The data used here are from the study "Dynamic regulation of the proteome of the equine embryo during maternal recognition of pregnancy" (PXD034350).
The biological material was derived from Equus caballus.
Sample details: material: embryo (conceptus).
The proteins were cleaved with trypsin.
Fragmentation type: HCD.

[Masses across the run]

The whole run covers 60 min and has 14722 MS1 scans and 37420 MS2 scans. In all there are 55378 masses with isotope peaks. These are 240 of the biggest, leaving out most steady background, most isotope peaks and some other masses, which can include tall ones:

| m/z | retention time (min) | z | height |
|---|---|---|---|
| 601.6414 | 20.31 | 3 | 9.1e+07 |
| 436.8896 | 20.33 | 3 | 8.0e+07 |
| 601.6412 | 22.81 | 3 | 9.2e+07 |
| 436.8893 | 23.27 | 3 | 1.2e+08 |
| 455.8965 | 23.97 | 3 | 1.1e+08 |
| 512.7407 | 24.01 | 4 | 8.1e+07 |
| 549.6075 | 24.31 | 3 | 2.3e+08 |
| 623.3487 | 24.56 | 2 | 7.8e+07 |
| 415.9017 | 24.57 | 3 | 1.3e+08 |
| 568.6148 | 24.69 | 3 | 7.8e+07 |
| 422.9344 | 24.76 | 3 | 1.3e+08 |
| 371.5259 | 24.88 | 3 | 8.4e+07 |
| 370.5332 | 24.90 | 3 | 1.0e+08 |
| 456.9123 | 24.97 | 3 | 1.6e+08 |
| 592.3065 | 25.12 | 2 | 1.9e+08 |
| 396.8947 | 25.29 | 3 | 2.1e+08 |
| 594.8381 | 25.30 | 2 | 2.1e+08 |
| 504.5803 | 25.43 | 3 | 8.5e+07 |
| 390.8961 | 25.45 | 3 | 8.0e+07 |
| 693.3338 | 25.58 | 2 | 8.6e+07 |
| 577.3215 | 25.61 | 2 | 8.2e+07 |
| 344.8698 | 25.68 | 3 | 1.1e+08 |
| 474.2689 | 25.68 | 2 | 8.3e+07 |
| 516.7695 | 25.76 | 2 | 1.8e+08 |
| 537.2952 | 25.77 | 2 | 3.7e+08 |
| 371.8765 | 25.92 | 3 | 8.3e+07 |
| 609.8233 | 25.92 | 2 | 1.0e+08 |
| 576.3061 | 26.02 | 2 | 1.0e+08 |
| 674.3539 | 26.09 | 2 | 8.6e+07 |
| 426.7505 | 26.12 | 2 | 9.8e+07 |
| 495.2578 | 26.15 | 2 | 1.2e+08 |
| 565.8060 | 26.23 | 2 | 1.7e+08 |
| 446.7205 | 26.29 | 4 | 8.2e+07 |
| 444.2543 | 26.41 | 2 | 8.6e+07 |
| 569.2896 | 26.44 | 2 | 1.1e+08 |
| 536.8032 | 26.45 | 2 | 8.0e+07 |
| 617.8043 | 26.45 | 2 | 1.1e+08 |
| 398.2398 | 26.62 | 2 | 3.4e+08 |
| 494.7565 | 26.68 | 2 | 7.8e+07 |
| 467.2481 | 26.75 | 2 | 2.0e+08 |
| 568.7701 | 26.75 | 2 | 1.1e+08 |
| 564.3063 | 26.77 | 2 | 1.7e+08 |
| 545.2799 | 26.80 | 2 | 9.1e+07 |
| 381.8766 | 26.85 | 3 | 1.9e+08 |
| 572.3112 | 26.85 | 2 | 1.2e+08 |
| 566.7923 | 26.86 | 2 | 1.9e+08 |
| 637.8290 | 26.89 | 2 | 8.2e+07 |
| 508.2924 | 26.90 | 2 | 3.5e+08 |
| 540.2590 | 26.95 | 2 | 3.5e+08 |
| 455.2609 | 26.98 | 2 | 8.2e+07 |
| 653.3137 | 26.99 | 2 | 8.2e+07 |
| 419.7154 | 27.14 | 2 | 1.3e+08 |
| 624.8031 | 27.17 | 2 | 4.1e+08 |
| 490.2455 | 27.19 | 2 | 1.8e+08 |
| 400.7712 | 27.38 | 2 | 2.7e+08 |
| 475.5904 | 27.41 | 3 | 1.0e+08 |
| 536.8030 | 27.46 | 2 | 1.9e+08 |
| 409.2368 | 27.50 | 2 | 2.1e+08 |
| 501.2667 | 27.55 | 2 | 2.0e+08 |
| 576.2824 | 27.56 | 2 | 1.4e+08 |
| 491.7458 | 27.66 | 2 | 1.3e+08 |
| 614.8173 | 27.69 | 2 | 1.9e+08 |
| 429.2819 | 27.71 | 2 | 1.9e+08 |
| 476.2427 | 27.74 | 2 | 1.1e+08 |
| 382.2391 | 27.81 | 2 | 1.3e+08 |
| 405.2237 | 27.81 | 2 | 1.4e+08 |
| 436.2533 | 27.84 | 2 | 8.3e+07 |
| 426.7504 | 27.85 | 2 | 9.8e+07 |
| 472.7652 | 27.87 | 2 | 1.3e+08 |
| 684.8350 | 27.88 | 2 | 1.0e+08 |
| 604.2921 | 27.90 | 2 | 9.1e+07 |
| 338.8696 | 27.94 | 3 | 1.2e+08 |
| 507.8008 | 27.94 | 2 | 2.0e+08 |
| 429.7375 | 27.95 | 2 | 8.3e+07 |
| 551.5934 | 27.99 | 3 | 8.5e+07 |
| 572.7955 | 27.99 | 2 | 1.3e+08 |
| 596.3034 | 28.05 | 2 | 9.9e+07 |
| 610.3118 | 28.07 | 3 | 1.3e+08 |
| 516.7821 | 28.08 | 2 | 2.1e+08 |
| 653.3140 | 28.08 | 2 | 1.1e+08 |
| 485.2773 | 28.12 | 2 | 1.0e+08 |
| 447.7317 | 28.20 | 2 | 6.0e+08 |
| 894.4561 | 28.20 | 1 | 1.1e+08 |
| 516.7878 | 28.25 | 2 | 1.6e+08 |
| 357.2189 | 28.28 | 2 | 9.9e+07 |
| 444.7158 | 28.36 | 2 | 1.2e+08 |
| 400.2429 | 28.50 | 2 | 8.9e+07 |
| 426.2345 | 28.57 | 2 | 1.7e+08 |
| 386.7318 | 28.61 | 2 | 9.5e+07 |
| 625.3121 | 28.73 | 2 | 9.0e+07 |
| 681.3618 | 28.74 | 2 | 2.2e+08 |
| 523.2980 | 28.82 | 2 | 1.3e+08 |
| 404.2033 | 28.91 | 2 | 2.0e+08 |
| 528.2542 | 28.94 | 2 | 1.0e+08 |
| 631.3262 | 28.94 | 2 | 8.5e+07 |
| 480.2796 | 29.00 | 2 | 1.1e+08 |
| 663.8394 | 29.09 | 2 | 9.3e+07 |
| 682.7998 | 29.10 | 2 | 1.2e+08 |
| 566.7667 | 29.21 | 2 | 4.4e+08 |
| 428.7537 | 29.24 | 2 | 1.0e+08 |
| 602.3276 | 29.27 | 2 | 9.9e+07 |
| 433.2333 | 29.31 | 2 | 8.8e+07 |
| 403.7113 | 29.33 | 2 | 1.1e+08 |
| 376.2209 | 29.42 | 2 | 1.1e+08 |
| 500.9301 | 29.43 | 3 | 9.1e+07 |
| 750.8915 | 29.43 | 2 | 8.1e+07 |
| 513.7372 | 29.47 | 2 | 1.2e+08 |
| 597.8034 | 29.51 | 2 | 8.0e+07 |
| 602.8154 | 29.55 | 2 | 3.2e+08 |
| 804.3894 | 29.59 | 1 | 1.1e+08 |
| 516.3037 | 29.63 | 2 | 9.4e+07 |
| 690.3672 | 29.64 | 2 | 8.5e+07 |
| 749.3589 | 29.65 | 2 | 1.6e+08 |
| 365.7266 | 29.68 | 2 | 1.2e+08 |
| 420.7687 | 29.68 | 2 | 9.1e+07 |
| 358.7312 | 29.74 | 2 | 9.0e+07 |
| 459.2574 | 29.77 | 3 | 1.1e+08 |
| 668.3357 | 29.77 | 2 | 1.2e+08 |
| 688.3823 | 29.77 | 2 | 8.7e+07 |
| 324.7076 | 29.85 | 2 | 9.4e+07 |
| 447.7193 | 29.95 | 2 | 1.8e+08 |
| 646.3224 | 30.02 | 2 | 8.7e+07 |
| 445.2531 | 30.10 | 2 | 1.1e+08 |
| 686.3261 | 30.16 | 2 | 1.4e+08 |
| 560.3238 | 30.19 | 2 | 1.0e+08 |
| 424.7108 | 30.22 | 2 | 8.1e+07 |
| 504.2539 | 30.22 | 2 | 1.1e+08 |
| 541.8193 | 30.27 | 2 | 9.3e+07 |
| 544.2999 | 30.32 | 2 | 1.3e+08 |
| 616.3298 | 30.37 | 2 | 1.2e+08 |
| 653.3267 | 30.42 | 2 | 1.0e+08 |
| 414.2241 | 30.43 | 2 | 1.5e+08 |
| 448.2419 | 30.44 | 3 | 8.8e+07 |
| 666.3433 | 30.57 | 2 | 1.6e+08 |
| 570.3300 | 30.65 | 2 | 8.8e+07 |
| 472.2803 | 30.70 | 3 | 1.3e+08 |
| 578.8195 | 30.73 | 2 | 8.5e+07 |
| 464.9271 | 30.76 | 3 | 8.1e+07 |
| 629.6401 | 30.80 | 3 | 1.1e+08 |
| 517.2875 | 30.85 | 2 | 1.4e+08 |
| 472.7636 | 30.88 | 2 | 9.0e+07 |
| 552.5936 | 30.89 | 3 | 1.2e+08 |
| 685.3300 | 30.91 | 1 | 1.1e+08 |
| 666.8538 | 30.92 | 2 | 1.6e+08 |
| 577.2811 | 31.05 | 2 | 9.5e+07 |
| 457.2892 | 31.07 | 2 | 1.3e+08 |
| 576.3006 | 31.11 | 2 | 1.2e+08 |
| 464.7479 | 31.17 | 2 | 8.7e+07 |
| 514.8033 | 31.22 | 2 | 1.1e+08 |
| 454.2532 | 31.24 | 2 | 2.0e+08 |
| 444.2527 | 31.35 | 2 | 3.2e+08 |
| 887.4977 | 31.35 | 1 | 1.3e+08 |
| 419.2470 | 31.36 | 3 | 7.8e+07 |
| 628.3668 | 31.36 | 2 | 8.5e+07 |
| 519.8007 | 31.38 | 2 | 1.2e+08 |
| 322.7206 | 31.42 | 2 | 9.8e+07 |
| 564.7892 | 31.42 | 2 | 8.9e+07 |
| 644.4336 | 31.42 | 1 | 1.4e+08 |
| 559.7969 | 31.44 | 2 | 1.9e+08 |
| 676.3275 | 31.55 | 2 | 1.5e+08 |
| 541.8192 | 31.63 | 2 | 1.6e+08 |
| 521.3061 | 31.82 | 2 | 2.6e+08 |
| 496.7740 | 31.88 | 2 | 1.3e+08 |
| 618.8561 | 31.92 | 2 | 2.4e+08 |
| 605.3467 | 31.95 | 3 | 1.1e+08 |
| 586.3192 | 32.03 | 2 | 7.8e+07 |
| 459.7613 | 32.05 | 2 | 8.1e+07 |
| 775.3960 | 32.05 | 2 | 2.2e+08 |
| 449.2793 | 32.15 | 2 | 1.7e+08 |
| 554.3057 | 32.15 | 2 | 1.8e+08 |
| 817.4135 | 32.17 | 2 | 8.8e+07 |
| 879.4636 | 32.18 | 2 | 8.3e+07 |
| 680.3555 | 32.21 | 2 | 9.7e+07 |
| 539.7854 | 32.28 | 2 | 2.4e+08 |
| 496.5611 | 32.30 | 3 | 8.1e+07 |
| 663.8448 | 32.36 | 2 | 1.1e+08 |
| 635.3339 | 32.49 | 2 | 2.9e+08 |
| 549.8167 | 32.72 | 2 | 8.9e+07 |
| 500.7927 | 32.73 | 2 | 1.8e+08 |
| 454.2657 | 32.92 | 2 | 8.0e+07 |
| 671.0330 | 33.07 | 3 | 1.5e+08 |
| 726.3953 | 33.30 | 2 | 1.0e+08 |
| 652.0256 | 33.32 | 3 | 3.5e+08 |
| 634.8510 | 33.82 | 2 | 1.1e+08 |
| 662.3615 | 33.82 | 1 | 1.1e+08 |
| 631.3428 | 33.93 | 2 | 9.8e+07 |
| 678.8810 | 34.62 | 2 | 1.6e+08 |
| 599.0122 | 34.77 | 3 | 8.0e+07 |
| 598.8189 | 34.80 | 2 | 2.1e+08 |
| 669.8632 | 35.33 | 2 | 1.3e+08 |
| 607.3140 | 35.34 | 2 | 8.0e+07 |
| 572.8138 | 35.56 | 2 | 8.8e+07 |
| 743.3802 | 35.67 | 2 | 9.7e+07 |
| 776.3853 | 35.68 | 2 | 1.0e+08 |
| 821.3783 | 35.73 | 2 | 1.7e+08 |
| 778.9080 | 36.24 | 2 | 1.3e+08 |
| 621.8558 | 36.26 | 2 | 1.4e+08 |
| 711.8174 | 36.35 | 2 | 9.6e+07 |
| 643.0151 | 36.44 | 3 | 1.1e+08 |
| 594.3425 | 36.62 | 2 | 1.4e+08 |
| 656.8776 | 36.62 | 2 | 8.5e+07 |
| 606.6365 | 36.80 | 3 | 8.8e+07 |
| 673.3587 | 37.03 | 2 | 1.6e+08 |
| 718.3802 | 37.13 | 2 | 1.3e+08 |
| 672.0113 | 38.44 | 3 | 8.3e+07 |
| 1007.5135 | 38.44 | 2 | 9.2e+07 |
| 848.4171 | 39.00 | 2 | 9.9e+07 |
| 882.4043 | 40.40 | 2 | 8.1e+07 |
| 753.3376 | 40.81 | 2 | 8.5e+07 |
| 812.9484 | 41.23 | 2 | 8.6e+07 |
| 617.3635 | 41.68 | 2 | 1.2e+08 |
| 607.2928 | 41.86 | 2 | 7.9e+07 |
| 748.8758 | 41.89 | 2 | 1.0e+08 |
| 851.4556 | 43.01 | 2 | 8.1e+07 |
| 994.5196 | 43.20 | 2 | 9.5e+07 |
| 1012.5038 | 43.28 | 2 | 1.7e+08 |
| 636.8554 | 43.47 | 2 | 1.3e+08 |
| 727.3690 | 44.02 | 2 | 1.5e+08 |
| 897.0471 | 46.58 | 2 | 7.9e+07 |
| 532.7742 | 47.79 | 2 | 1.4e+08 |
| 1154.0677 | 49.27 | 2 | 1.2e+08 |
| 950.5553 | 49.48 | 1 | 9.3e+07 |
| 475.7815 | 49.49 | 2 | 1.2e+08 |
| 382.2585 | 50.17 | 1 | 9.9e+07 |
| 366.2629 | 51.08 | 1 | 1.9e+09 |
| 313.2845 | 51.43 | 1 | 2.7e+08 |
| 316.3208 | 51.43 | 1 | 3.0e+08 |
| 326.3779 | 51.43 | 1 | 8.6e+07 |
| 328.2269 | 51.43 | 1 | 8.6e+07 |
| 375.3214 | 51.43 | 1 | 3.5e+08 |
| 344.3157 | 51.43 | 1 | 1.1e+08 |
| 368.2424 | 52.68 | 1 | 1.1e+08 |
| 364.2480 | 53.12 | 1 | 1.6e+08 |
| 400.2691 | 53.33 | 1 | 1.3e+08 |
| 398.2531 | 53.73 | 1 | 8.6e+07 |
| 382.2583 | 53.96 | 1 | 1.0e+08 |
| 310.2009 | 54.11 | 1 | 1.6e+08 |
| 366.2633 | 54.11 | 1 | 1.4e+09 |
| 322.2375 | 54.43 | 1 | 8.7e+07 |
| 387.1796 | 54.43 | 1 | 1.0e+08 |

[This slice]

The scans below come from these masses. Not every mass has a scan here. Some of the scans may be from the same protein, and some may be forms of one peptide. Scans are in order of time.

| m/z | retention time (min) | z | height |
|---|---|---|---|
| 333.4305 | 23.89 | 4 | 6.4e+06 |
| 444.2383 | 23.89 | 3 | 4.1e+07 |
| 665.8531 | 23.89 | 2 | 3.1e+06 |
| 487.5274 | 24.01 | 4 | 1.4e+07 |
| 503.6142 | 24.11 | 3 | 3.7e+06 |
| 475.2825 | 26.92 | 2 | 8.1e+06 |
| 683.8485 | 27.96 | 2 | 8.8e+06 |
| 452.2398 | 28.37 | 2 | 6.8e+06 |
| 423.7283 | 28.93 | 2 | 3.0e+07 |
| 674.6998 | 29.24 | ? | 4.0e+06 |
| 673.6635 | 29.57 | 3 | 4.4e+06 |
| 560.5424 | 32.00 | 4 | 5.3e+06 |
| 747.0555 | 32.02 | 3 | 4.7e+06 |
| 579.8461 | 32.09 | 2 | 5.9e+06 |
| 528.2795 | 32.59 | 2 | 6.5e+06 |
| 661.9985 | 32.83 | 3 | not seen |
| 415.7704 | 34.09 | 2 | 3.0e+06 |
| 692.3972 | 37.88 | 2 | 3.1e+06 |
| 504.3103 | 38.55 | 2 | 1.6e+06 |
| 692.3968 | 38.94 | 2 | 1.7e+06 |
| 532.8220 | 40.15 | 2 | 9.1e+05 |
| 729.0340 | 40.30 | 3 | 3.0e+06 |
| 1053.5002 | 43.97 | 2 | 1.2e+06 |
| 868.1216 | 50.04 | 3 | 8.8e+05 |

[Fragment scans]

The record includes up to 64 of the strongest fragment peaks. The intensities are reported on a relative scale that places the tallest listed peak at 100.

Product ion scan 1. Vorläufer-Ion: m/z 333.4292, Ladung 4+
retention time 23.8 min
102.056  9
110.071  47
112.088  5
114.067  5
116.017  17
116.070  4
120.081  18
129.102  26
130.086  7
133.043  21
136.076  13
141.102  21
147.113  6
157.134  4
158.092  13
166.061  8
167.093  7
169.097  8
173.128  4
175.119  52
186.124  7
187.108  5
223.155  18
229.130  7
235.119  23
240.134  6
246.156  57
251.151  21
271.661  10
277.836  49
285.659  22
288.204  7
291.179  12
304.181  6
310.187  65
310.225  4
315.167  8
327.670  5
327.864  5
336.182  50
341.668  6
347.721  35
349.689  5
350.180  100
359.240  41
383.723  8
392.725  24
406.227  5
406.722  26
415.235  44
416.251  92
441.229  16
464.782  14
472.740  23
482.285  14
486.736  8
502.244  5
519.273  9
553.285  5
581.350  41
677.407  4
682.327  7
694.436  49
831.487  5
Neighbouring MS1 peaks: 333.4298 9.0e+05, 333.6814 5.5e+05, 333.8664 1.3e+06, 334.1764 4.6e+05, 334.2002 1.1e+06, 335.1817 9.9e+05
Sequence: RRQEELC(cam)LAR
Conf.: 0.99
From: Retinol-binding protein 4 (RBP4, Q28369)
Interpreted peaks:
102.056 imm. E
112.088 imm. R-NH3
133.043 imm. C(cam)
158.092 y(1)-NH3
175.119 y(1)
229.130 y(2)-NH3
246.156 y(2)
285.659 b(4)^2+
341.668 b(5)-NH3^2+
350.180 b(5)^2+
359.240 y(3)
406.722 b(6)^2+
486.736 b(7)^2+
502.244 y(4)-NH3
519.273 y(4)
553.285 b(4)-NH3
682.327 b(5)-NH3

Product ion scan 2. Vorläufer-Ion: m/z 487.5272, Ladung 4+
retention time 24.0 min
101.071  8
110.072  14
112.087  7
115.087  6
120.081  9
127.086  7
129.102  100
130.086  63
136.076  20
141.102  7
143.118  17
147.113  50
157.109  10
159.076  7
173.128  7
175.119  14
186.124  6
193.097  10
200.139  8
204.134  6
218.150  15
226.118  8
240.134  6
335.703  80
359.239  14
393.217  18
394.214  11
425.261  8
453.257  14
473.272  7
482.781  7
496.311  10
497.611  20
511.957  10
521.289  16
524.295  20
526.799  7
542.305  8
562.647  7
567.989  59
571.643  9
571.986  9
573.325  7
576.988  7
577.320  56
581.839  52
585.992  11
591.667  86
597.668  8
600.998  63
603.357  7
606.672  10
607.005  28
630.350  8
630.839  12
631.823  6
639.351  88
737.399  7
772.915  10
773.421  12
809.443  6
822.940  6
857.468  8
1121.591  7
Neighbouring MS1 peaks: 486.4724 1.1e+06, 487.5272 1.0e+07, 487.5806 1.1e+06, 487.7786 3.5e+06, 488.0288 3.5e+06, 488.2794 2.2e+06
Sequence: RPLRPQVVTDDGRAPAAK
Conf.: 0.90
From: Adipocyte plasma membrane-associated protein (APMAP, F7CSZ7)
Interpreted peaks:
101.071 imm. Q
112.087 imm. R-NH3
129.102 y(1)-H2O
130.086 y(1)-NH3
147.113 y(1)
175.119 b(4)^3+
200.139 y(2)-H2O
218.150 y(2)
226.118 PQ internal
240.134 APA internal
335.703 y(7)^2+
393.217 y(8)^2+
497.611 b(13)^3+
521.289 b(14)^3+
573.325 b(10)-NH3^2+
577.320 b(16)^3+
581.839 b(10)^2+
597.668 y(17)^3+
600.998 b(17)^3+
630.350 b(11)-H2O^2+
630.839 b(11)-NH3^2+
639.351 b(11)^2+
737.399 b(13)-NH3^2+
772.915 b(14)-NH3^2+
773.421 b(14)-NH3^2+ iso1

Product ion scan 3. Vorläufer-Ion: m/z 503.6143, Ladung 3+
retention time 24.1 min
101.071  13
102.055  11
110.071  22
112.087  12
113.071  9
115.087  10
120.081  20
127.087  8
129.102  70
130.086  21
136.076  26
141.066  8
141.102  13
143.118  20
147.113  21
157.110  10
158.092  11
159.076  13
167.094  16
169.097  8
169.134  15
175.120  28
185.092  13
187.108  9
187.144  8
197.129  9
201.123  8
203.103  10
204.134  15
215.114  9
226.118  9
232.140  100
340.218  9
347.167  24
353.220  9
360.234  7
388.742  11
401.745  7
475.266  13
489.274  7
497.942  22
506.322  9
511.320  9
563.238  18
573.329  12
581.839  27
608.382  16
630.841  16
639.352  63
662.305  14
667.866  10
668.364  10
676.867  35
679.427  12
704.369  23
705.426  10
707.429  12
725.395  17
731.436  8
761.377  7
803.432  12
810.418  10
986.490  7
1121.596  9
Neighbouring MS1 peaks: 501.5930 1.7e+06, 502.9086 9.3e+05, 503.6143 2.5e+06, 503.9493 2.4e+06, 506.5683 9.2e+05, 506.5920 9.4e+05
Sequence: RPLRPQVVTDDGR
Conf.: 0.99
From: Adipocyte plasma membrane-associated protein (APMAP, F7CSZ7)
Interpreted peaks:
101.071 imm. Q
112.087 imm. R-NH3
157.110 y(1)-H2O
158.092 y(1)-NH3
175.120 y(1)
201.123 VT internal
215.114 y(2)-NH3
226.118 PQ internal
232.140 y(2)
347.167 y(3)
497.942 precursor-NH3^3+
506.322 b(4)-NH3
563.238 y(5)
573.329 b(10)-NH3^2+
581.839 b(10)^2+
630.841 b(11)-NH3^2+
639.352 b(11)^2+
662.305 y(6)
667.866 b(12)^2+
668.364 y(12)-NH3^2+
676.867 y(12)^2+
731.436 b(6)-NH3
761.377 y(7)
986.490 y(9)

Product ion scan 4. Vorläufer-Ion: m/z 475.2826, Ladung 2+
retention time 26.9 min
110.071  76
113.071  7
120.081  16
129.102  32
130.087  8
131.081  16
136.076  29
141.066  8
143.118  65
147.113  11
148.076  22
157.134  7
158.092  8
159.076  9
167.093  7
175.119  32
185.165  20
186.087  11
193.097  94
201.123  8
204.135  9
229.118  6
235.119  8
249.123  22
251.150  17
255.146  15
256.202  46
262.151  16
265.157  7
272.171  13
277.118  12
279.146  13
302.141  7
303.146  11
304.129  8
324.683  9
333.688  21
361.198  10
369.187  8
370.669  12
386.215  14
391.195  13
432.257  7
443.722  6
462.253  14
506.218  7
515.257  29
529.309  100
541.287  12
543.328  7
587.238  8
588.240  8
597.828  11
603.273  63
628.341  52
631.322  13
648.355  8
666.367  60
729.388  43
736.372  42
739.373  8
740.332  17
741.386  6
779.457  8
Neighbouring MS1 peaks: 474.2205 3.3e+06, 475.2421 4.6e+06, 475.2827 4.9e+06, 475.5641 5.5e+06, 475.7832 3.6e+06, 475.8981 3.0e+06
Sequence: (cam)-LIHPLSGR
Conf.: 0.85
Close rivals: something else (0.15)
From: Adenylate kinase 2, mitochondrial (AK2, F6XJN4)
Interpreted peaks:
110.071 imm. H
143.118 a(1)
158.092 y(1)-NH3
175.119 y(1)
256.202 a(2)
265.157 y(5)^2+
324.683 y(6)-H2O^2+
333.688 y(6)^2+
432.257 y(4)
529.309 y(5)
648.355 y(6)-H2O
666.367 y(6)
779.457 y(7)

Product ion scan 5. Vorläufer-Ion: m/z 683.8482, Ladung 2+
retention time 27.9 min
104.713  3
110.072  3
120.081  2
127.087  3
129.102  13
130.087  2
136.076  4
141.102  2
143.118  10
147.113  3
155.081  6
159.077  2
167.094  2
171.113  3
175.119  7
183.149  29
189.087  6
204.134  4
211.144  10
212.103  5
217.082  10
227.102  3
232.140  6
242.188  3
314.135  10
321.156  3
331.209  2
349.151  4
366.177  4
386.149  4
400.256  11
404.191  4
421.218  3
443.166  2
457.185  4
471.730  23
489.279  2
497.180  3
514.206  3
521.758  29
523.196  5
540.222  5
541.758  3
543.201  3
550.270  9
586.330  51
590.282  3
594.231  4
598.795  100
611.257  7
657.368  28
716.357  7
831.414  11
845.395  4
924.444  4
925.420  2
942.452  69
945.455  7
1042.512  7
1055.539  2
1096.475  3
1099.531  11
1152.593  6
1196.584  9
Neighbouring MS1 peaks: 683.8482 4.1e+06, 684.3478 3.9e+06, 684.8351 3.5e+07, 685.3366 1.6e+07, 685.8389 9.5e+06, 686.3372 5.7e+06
Sequence: no reliable match

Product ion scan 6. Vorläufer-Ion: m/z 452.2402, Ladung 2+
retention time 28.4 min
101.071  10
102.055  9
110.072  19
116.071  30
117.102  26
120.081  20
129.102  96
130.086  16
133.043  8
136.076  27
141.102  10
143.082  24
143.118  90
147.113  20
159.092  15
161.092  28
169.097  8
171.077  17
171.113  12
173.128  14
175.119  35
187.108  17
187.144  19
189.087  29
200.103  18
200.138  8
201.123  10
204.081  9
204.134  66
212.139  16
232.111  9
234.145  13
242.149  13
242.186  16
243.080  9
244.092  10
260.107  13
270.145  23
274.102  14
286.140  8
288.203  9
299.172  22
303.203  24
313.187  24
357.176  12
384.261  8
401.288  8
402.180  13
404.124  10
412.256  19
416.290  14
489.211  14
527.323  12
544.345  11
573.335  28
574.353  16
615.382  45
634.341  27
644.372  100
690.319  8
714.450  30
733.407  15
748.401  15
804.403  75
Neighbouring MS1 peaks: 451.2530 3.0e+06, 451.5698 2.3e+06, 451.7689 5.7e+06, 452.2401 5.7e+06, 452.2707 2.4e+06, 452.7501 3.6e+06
Sequence: VC(cam)AD(cam)LIR
Conf.: 0.90
From: Small ribosomal subunit protein uS10 (RPS20, F6RX11)
Interpreted peaks:
133.043 imm. C(cam)
175.119 y(1)
232.111 a(2)
260.107 b(2)
288.203 y(2)
357.176 AD(cam)L internal
384.261 y(3)-NH3
401.288 y(3)
404.124 C(cam)AD(cam) internal
573.335 y(4)
644.372 y(5)
804.403 y(6)

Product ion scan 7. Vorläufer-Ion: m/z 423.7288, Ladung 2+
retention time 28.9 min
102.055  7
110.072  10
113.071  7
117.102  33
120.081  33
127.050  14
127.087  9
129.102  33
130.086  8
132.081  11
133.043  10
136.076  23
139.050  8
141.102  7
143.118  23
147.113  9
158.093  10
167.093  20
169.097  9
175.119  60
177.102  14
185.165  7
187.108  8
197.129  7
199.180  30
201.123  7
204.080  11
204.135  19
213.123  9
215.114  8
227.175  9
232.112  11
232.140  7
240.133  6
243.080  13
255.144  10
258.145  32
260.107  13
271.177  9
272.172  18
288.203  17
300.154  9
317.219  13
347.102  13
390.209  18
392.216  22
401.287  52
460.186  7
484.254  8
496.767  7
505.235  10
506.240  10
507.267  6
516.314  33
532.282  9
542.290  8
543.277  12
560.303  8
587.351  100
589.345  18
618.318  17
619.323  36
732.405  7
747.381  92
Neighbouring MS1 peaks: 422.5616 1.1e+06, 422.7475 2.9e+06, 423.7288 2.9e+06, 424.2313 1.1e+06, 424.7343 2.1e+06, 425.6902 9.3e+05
Compared with scan 6, this peptide measures about 57.02 Da lighter. Shared peaks include that scan's b(2), y(1), y(2) and y(3). Moved by the same mass: scan 6's y(4) to 516.314, y(5) to 587.351, y(6) to 747.381.
Sequence: VC(cam)ADLIR
Conf.: 0.99
From: Small ribosomal subunit protein uS10 (RPS20, F6RX11)
Interpreted peaks:
133.043 imm. C(cam)
158.093 y(1)-NH3
175.119 y(1)
232.112 a(2)
260.107 b(2)
271.177 y(2)-NH3
288.203 y(2)
300.154 ADL internal
347.102 C(cam)AD internal
401.287 y(3)
460.186 C(cam)ADL internal
516.314 y(4)
587.351 y(5)
747.381 y(6)

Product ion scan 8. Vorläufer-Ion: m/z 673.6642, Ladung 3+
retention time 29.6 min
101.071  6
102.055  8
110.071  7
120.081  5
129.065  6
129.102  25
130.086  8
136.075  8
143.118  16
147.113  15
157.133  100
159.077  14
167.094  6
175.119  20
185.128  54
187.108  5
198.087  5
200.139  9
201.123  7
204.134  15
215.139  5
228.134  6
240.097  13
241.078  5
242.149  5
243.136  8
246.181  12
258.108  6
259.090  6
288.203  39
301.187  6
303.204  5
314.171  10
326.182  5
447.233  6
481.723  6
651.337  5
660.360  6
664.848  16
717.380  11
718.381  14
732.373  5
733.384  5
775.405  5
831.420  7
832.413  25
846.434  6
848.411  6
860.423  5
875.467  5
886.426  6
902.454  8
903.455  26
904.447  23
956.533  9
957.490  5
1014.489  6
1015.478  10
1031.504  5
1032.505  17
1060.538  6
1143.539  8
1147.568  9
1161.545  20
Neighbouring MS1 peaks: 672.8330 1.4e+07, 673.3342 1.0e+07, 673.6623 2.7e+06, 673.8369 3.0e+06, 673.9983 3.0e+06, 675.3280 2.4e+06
Sequence: AIGSASEGAQSSLQE(cam)VYHK
Conf.: 0.35
Close rivals: something else (0.65)
From: Proteasome subunit alpha type (PSMA5, A0A9L0T4F1), if the peptide is right
Interpreted peaks:
101.071 imm. Q
102.055 imm. E
110.071 imm. H
129.102 y(1)-H2O
130.086 y(1)-NH3
136.075 imm. Y
147.113 y(1)
157.133 a(2)
185.128 b(2)
240.097 EGA-H2O internal
242.149 b(3)
258.108 EGA internal
447.233 y(3)
732.373 y(5)
860.423 y(6)
1060.538 y(8)
1147.568 y(9)

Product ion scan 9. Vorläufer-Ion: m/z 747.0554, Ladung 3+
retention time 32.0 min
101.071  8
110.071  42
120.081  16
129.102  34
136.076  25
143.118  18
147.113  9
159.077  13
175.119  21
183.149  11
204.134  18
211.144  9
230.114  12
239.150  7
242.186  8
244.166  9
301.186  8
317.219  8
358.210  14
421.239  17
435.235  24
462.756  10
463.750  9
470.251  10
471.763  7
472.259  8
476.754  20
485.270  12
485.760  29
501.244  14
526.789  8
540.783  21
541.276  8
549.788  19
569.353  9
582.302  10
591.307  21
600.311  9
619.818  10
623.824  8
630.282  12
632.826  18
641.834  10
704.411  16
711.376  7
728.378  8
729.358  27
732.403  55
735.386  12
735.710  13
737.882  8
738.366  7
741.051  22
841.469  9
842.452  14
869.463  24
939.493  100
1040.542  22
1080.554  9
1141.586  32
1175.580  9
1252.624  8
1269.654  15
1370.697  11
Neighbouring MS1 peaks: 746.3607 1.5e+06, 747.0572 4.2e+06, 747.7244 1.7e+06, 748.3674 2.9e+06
Sequence: VRLEAYHTQTTPLVEYYR
Conf.: 0.99
From: Adenylate kinase 2, mitochondrial (AK2, F6XJN4)
Interpreted peaks:
101.071 imm. Q
110.071 imm. H
120.081 b(2)-NH3^2+
136.076 imm. Y
175.119 y(1)
183.149 PL-CO internal
211.144 PL internal
230.114 TQ internal
239.150 b(2)-NH3
435.235 b(7)^2+
470.251 y(7)^2+
476.754 b(8)-H2O^2+
485.760 b(8)^2+
501.244 y(3)
540.783 b(9)-H2O^2+
541.276 b(9)-NH3^2+
549.788 b(9)^2+
591.307 b(10)-H2O^2+
600.311 b(10)^2+
630.282 y(4)
641.834 b(11)-H2O^2+
704.411 a(6)
729.358 y(5)
732.403 b(6)
741.051 precursor-H2O^3+
841.469 a(7)
869.463 b(7)
939.493 y(7)
1040.542 y(8)
1080.554 b(9)-H2O
1141.586 y(9)
1252.624 y(10)-NH3
1269.654 y(10)
1370.697 y(11)

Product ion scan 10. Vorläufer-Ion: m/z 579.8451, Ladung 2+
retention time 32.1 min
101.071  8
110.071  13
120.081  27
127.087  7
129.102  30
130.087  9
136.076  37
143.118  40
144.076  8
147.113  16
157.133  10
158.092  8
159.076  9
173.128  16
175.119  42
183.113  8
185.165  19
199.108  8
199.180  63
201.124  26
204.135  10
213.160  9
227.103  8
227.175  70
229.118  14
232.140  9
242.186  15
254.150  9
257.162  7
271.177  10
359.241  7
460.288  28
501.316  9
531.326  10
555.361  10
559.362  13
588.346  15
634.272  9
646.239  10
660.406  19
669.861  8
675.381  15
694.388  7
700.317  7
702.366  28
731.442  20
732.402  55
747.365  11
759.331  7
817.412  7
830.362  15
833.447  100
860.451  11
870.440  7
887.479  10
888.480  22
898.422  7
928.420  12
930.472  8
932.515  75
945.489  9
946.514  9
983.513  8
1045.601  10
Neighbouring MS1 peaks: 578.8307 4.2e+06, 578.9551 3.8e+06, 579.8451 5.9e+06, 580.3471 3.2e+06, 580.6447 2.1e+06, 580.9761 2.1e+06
Sequence: ILVTGSSGLVGR
Conf.: 0.99
From: GDP-L-fucose synthase (GFUS, A0A9L0SGG2)
Interpreted peaks:
158.092 y(1)-NH3
159.076 TG internal
173.128 VT-CO internal
175.119 y(1)
183.113 VT-H2O internal
185.165 LV-CO internal
199.180 a(2)
201.124 VT internal
213.160 LV internal
227.175 b(2)
232.140 y(2)
501.316 y(5)
588.346 y(6)
675.381 y(7)
732.402 y(8)
833.447 y(9)
932.515 y(10)
1045.601 y(11)

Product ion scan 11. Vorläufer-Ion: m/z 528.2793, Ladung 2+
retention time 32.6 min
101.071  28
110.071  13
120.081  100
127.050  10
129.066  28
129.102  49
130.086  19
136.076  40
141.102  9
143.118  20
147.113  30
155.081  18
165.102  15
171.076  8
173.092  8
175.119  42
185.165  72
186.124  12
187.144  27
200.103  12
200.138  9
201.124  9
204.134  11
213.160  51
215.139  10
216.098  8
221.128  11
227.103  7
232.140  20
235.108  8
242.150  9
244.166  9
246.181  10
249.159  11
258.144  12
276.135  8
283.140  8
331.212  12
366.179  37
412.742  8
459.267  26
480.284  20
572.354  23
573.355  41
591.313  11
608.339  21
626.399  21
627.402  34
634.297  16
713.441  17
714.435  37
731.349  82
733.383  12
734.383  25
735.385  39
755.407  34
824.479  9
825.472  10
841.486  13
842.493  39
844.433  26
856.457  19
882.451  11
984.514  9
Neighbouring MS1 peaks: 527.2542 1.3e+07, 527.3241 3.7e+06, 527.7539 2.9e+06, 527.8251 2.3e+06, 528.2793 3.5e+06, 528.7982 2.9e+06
Sequence: AGATFQSFVK
Conf.: 0.99
From: Deoxyribonuclease-2-alpha (DNASE2, F7BNI3)
Interpreted peaks:
101.071 a(2)
120.081 imm. F
129.066 b(2)
129.102 y(1)-H2O
130.086 y(1)-NH3
147.113 y(1)
200.103 b(3)
246.181 y(2)
283.140 b(4)-H2O
480.284 y(4)
591.313 y(5)-NH3
608.339 y(5)
755.407 y(6)
856.457 y(7)
984.514 y(9)

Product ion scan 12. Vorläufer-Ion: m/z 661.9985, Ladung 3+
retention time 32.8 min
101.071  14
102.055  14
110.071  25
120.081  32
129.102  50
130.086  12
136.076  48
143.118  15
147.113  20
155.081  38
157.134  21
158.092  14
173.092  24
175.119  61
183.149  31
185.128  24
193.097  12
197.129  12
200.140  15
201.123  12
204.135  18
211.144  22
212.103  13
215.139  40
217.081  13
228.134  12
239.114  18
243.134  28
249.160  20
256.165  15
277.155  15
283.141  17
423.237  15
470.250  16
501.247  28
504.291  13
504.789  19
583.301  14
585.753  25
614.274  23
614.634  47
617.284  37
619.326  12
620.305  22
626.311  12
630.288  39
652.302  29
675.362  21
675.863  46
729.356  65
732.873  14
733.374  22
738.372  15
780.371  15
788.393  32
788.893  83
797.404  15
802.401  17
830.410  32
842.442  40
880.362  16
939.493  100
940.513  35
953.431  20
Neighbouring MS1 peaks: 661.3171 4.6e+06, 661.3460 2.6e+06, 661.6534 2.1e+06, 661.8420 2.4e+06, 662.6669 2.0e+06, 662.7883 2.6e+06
Against scan 9, the neutral mass is about 255.17 Da lighter. Recurring here: that scan's y(1), y(3), y(4), y(5), y(7) and y(7)^2+.
Sequence: LEAYHTQTTPLVEYYR
Conf.: 0.90
From: Adenylate kinase 2, mitochondrial (AK2, F6XJN4)
Interpreted peaks:
101.071 imm. Q
102.055 imm. E
110.071 imm. H
136.076 imm. Y
158.092 y(1)-NH3
175.119 y(1)
215.139 a(2)
243.134 b(2)
470.250 y(7)^2+
501.247 y(3)
630.288 y(4)
729.356 y(5)
733.374 b(13)-H2O^2+
842.442 y(6)
939.493 y(7)

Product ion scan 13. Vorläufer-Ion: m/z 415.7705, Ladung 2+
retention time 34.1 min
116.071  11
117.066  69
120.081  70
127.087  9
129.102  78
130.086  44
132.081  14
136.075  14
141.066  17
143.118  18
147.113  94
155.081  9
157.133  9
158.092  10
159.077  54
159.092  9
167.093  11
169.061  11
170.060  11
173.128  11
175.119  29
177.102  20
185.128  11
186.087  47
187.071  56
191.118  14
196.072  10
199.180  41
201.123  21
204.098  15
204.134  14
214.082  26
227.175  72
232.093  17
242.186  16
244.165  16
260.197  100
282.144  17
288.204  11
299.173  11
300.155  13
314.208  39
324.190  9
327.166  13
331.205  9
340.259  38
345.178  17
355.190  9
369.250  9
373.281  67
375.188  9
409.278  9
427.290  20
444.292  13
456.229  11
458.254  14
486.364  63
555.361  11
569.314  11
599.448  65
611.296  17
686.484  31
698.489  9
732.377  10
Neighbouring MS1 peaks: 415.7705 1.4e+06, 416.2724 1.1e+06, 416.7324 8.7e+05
Sequence: (cam)-SSLIILK
Conf.: 0.80
Close rivals: something else (0.20)
From: Proteasome subunit alpha type (PSMA5, A0A9L0T4F1), if the peptide is right
Interpreted peaks:
117.066 a(1)
129.102 y(1)-H2O
130.086 y(1)-NH3
147.113 y(1)
204.098 a(2)
214.082 b(2)-H2O
232.093 b(2)
242.186 y(2)-H2O
260.197 y(2)
314.208 SLI internal
327.166 b(3)-H2O
340.259 LII internal
345.178 b(3)
373.281 y(3)
427.290 SLII internal
486.364 y(4)
599.448 y(5)
686.484 y(6)

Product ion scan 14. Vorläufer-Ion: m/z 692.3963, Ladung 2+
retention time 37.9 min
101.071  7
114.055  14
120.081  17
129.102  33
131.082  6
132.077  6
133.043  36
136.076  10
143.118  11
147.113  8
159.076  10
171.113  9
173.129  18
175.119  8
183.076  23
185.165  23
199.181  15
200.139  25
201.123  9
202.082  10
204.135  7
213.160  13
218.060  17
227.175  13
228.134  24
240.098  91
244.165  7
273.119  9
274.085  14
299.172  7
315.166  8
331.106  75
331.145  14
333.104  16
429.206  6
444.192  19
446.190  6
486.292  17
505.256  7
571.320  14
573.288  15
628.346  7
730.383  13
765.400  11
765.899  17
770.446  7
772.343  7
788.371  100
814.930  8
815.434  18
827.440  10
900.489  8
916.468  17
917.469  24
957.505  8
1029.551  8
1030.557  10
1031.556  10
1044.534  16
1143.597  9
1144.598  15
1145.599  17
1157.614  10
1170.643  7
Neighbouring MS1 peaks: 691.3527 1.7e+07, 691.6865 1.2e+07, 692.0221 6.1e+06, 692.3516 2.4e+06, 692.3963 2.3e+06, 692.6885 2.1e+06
Sequence: LLLSSE(cam)IPIEGR
Conf.: 0.35
Close rivals: something else (0.65)
From: Adipocyte plasma membrane-associated protein (APMAP, F7CSZ7), if the peptide is right
Interpreted peaks:
175.119 y(1)
199.181 a(2)
227.175 b(2)
571.320 y(5)
957.505 y(8)
1044.534 y(9)
1157.614 y(10)

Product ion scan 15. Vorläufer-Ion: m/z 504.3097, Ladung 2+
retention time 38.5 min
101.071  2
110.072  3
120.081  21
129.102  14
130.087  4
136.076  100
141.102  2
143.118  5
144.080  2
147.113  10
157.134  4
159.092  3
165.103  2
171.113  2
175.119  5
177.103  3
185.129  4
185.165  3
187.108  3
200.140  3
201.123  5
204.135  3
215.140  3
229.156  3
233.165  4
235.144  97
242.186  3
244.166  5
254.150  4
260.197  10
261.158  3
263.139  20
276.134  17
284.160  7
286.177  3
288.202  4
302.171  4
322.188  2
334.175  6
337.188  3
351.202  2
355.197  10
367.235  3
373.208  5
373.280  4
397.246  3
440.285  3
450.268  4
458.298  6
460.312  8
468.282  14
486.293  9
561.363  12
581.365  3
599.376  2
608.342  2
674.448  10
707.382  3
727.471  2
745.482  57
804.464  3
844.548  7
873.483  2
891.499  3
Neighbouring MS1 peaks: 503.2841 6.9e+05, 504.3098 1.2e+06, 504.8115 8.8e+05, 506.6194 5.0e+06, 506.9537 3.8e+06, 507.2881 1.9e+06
Sequence: YVALTSLLK
Conf.: 0.99
From: AP-1 complex subunit gamma (AP1G1, F7BJ30)
Interpreted peaks:
129.102 y(1)-H2O
130.087 y(1)-NH3
136.076 imm. Y
143.118 VA-CO internal
147.113 y(1)
157.134 AL-CO internal
171.113 VA internal
185.129 AL internal
201.123 SL internal
215.140 LT internal
235.144 a(2)
242.186 y(2)-H2O
260.197 y(2)
263.139 b(2)
284.160 LTS-H2O internal
286.177 ALT internal
302.171 LTS internal
334.175 b(3)
373.208 ALTS internal
373.280 y(3)
460.312 y(4)
561.363 y(5)
674.448 y(6)
727.471 y(7)-H2O
745.482 y(7)
844.548 y(8)

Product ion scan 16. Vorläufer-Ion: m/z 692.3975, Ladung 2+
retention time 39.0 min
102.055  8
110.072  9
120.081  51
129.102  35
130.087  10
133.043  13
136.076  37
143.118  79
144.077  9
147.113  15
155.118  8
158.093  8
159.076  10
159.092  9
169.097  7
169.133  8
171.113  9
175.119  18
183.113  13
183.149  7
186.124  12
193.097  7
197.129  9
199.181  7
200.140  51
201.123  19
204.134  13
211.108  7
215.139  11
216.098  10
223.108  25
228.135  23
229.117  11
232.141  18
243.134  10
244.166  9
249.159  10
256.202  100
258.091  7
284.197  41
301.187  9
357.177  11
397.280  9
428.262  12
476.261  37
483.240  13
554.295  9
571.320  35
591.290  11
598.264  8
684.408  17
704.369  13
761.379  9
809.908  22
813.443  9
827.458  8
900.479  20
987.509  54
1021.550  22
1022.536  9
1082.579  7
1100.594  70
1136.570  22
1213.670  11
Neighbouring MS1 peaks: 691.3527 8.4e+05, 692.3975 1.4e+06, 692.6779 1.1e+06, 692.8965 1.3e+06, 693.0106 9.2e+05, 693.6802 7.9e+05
Sequence: (cam)-LLLSSEIPIEGR
Conf.: 0.80
Close rivals: something else (0.20)
From: Adipocyte plasma membrane-associated protein (APMAP, F7CSZ7), if the peptide is right
Interpreted peaks:
102.055 imm. E
143.118 a(1)
158.093 y(1)-NH3
171.113 b(1)
175.119 y(1)
183.113 LS-H2O internal
201.123 LS internal
215.139 EI-CO internal
232.141 y(2)
243.134 EI internal
256.202 a(2)
284.197 b(2)
397.280 b(3)
554.295 y(5)-NH3
571.320 y(5)
684.408 y(6)
813.443 y(7)
900.479 y(8)
987.509 y(9)
1082.579 y(10)-H2O
1100.594 y(10)
1213.670 y(11)

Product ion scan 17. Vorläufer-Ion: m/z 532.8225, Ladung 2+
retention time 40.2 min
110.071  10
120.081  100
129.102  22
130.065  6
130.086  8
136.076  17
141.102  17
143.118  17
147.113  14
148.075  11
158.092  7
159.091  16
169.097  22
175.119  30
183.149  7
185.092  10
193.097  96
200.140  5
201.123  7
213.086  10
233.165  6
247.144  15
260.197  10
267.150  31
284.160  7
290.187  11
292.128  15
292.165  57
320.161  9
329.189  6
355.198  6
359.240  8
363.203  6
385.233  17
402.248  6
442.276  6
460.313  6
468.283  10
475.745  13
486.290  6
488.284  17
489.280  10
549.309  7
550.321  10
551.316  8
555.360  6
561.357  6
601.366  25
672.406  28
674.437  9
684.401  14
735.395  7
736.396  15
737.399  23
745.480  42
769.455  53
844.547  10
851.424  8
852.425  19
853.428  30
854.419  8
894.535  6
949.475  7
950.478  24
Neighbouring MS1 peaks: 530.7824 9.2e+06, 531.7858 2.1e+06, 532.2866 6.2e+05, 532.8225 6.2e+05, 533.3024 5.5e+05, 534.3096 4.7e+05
Against scan 15, the neutral mass is about 57.03 Da heavier. Recurring here: scan 15's y(1), y(2), y(4), y(5), y(6), y(7) and y(8). Shifted by that mass: scan 15's b(2) to 320.161.
Sequence: (cam)-YVALTSLLK
Conf.: 0.70
Close rivals: something else (0.30)
From: AP-1 complex subunit gamma (AP1G1, F7BJ30), if the peptide is right
Interpreted peaks:
129.102 y(1)-H2O
130.086 y(1)-NH3
136.076 imm. Y
147.113 y(1)
193.097 a(1)
260.197 y(2)
292.165 a(2)
320.161 b(2)
363.203 a(3)
460.313 y(4)
561.357 y(5)
674.437 y(6)
745.480 y(7)
844.547 y(8)

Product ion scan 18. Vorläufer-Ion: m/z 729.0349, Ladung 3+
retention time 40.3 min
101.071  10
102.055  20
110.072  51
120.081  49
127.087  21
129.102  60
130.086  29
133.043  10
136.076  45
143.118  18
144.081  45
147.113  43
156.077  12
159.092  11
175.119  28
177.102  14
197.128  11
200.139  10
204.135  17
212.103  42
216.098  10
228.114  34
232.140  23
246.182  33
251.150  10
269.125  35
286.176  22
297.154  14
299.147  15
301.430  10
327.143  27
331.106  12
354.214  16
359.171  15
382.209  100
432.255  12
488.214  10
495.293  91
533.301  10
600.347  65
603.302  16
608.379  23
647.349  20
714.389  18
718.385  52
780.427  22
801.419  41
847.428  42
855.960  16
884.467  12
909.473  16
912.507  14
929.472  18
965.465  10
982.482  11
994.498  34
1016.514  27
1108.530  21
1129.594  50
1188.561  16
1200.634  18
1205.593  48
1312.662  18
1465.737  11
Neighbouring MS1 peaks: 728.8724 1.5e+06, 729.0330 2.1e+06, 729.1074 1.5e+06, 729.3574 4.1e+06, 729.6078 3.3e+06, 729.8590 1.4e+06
Sequence: (cam)-PGGLLLGDEAPNFEANTTVGR
Conf.: 0.75
Close rivals: something else (0.25)
From: Peroxiredoxin-6 (PRDX6, F7AXI9), if the peptide is right
Interpreted peaks:
102.055 imm. E
120.081 imm. F
127.087 a(1)
175.119 y(1)
212.103 b(2)
216.098 NT internal
232.140 y(2)
269.125 b(3)
354.214 a(4)
359.171 PNF internal
382.209 b(4)
432.255 y(4)
488.214 PNFE internal
495.293 b(5)
533.301 y(5)
603.302 y(11)^2+
608.379 b(6)
647.349 y(6)
718.385 y(7)
780.427 b(8)
847.428 y(8)
909.473 b(9)
994.498 y(9)
1108.530 y(10)
1188.561 y(11)-NH3
1205.593 y(11)

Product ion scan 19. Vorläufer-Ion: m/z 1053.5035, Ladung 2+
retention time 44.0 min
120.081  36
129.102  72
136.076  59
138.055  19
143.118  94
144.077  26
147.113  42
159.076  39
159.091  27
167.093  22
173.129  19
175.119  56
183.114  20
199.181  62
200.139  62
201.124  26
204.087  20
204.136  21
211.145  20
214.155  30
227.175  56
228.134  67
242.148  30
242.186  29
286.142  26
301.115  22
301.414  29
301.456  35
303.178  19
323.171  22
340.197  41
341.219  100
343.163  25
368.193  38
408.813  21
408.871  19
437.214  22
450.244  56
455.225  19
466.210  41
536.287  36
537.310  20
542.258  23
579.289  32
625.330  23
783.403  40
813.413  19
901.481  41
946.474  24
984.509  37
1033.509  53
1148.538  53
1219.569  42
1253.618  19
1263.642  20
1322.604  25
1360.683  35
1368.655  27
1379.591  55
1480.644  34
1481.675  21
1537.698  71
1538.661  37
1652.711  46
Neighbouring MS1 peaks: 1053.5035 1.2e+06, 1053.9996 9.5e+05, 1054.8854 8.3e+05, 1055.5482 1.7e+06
Sequence: not identified

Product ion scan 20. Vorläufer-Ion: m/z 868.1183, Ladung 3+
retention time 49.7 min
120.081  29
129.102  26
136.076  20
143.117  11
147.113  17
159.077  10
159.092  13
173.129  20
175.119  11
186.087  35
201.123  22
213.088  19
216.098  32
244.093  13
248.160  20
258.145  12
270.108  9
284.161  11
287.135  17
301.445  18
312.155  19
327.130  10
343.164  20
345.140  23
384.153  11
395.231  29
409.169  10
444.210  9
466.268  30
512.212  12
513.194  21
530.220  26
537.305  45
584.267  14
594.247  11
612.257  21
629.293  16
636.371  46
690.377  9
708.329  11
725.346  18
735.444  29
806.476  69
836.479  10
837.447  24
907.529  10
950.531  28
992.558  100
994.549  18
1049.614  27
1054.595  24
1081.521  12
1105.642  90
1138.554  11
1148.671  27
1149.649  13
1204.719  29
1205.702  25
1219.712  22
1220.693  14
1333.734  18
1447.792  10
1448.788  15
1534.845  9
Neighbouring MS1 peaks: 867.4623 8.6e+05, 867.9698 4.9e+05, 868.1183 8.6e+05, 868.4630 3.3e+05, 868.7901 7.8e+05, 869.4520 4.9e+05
Sequence: GIH(cam)SAIDASQTPDVVFASILAAFSK
Conf.: 0.15
Close rivals: GIHSAID(cam)ASQTPDVVFASILAAFSK (0.10); GIHSAIDASQTPD(cam)VVFASILAAFSK (0.05); something else (0.70)
The peaks do not settle the modification site.
From: Adenylate kinase 2, mitochondrial (AK2, F6XJN4), if the peptide is right
Interpreted peaks, assuming the first:
120.081 imm. F
129.102 y(1)-H2O
143.117 a(2)
147.113 y(1)
636.371 y(6)
725.346 b(14)^2+
836.479 y(8)
907.529 y(9)
1054.595 y(10)
1138.554 b(11)
1447.792 y(14)-NH3
1448.788 y(14)-NH3 iso1

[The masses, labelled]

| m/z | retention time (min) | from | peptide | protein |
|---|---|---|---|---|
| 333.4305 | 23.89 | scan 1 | RRQEELC(cam)LAR | RBP4 |
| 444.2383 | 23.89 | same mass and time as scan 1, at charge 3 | RRQEELC(cam)LAR | RBP4 |
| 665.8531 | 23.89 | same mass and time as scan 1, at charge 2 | RRQEELC(cam)LAR | RBP4 |
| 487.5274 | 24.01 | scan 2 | RPLRPQVVTDDGRAPAAK | APMAP |
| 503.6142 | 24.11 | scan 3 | RPLRPQVVTDDGR | APMAP |
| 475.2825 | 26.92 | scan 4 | (cam)-LIHPLSGR | AK2 |
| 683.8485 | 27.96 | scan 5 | unknown | - |
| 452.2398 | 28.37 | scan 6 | VC(cam)AD(cam)LIR | RPS20 |
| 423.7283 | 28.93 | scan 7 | VC(cam)ADLIR | RPS20 |
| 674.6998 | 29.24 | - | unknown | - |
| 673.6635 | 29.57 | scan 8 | AIGSASEGAQSSLQE(cam)VYHK (only a guess) | PSMA5, if the peptide is right |
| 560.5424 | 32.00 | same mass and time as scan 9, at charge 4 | VRLEAYHTQTTPLVEYYR | AK2 |
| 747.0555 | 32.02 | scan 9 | VRLEAYHTQTTPLVEYYR | AK2 |
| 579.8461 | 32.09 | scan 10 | ILVTGSSGLVGR | GFUS |
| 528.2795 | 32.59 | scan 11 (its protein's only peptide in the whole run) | AGATFQSFVK | DNASE2 (rests on one peptide) |
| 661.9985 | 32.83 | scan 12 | LEAYHTQTTPLVEYYR | AK2 |
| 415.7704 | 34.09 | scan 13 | (cam)-SSLIILK (uncertain) | PSMA5, if the peptide is right |
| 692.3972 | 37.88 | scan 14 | LLLSSE(cam)IPIEGR (only a guess) | APMAP, if the peptide is right |
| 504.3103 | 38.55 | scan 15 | YVALTSLLK | AP1G1 |
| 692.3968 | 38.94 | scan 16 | (cam)-LLLSSEIPIEGR (uncertain) | APMAP, if the peptide is right |
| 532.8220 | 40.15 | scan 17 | (cam)-YVALTSLLK (uncertain) | AP1G1, if the peptide is right |
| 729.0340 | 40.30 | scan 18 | (cam)-PGGLLLGDEAPNFEANTTVGR (uncertain) | PRDX6, if the peptide is right |
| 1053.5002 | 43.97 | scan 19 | unknown | - |
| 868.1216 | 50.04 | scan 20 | GIH(cam)SAIDASQTPDVVFASILAAFSK (only a guess) | AK2, if the peptide is right |

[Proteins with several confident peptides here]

- Scans 2 and 3: 2 peptides of Adipocyte plasma membrane-associated protein (APMAP, F7CSZ7). These scans cover residues 11-28 of its 412 residues. Scans 14 and 16 may belong here too.
- Scans 4, 9 and 12: 3 peptides of Adenylate kinase 2, mitochondrial (AK2, F6XJN4). These scans cover residues 145-152 and 187-204 of its 273 residues. Scan 20 may belong here too.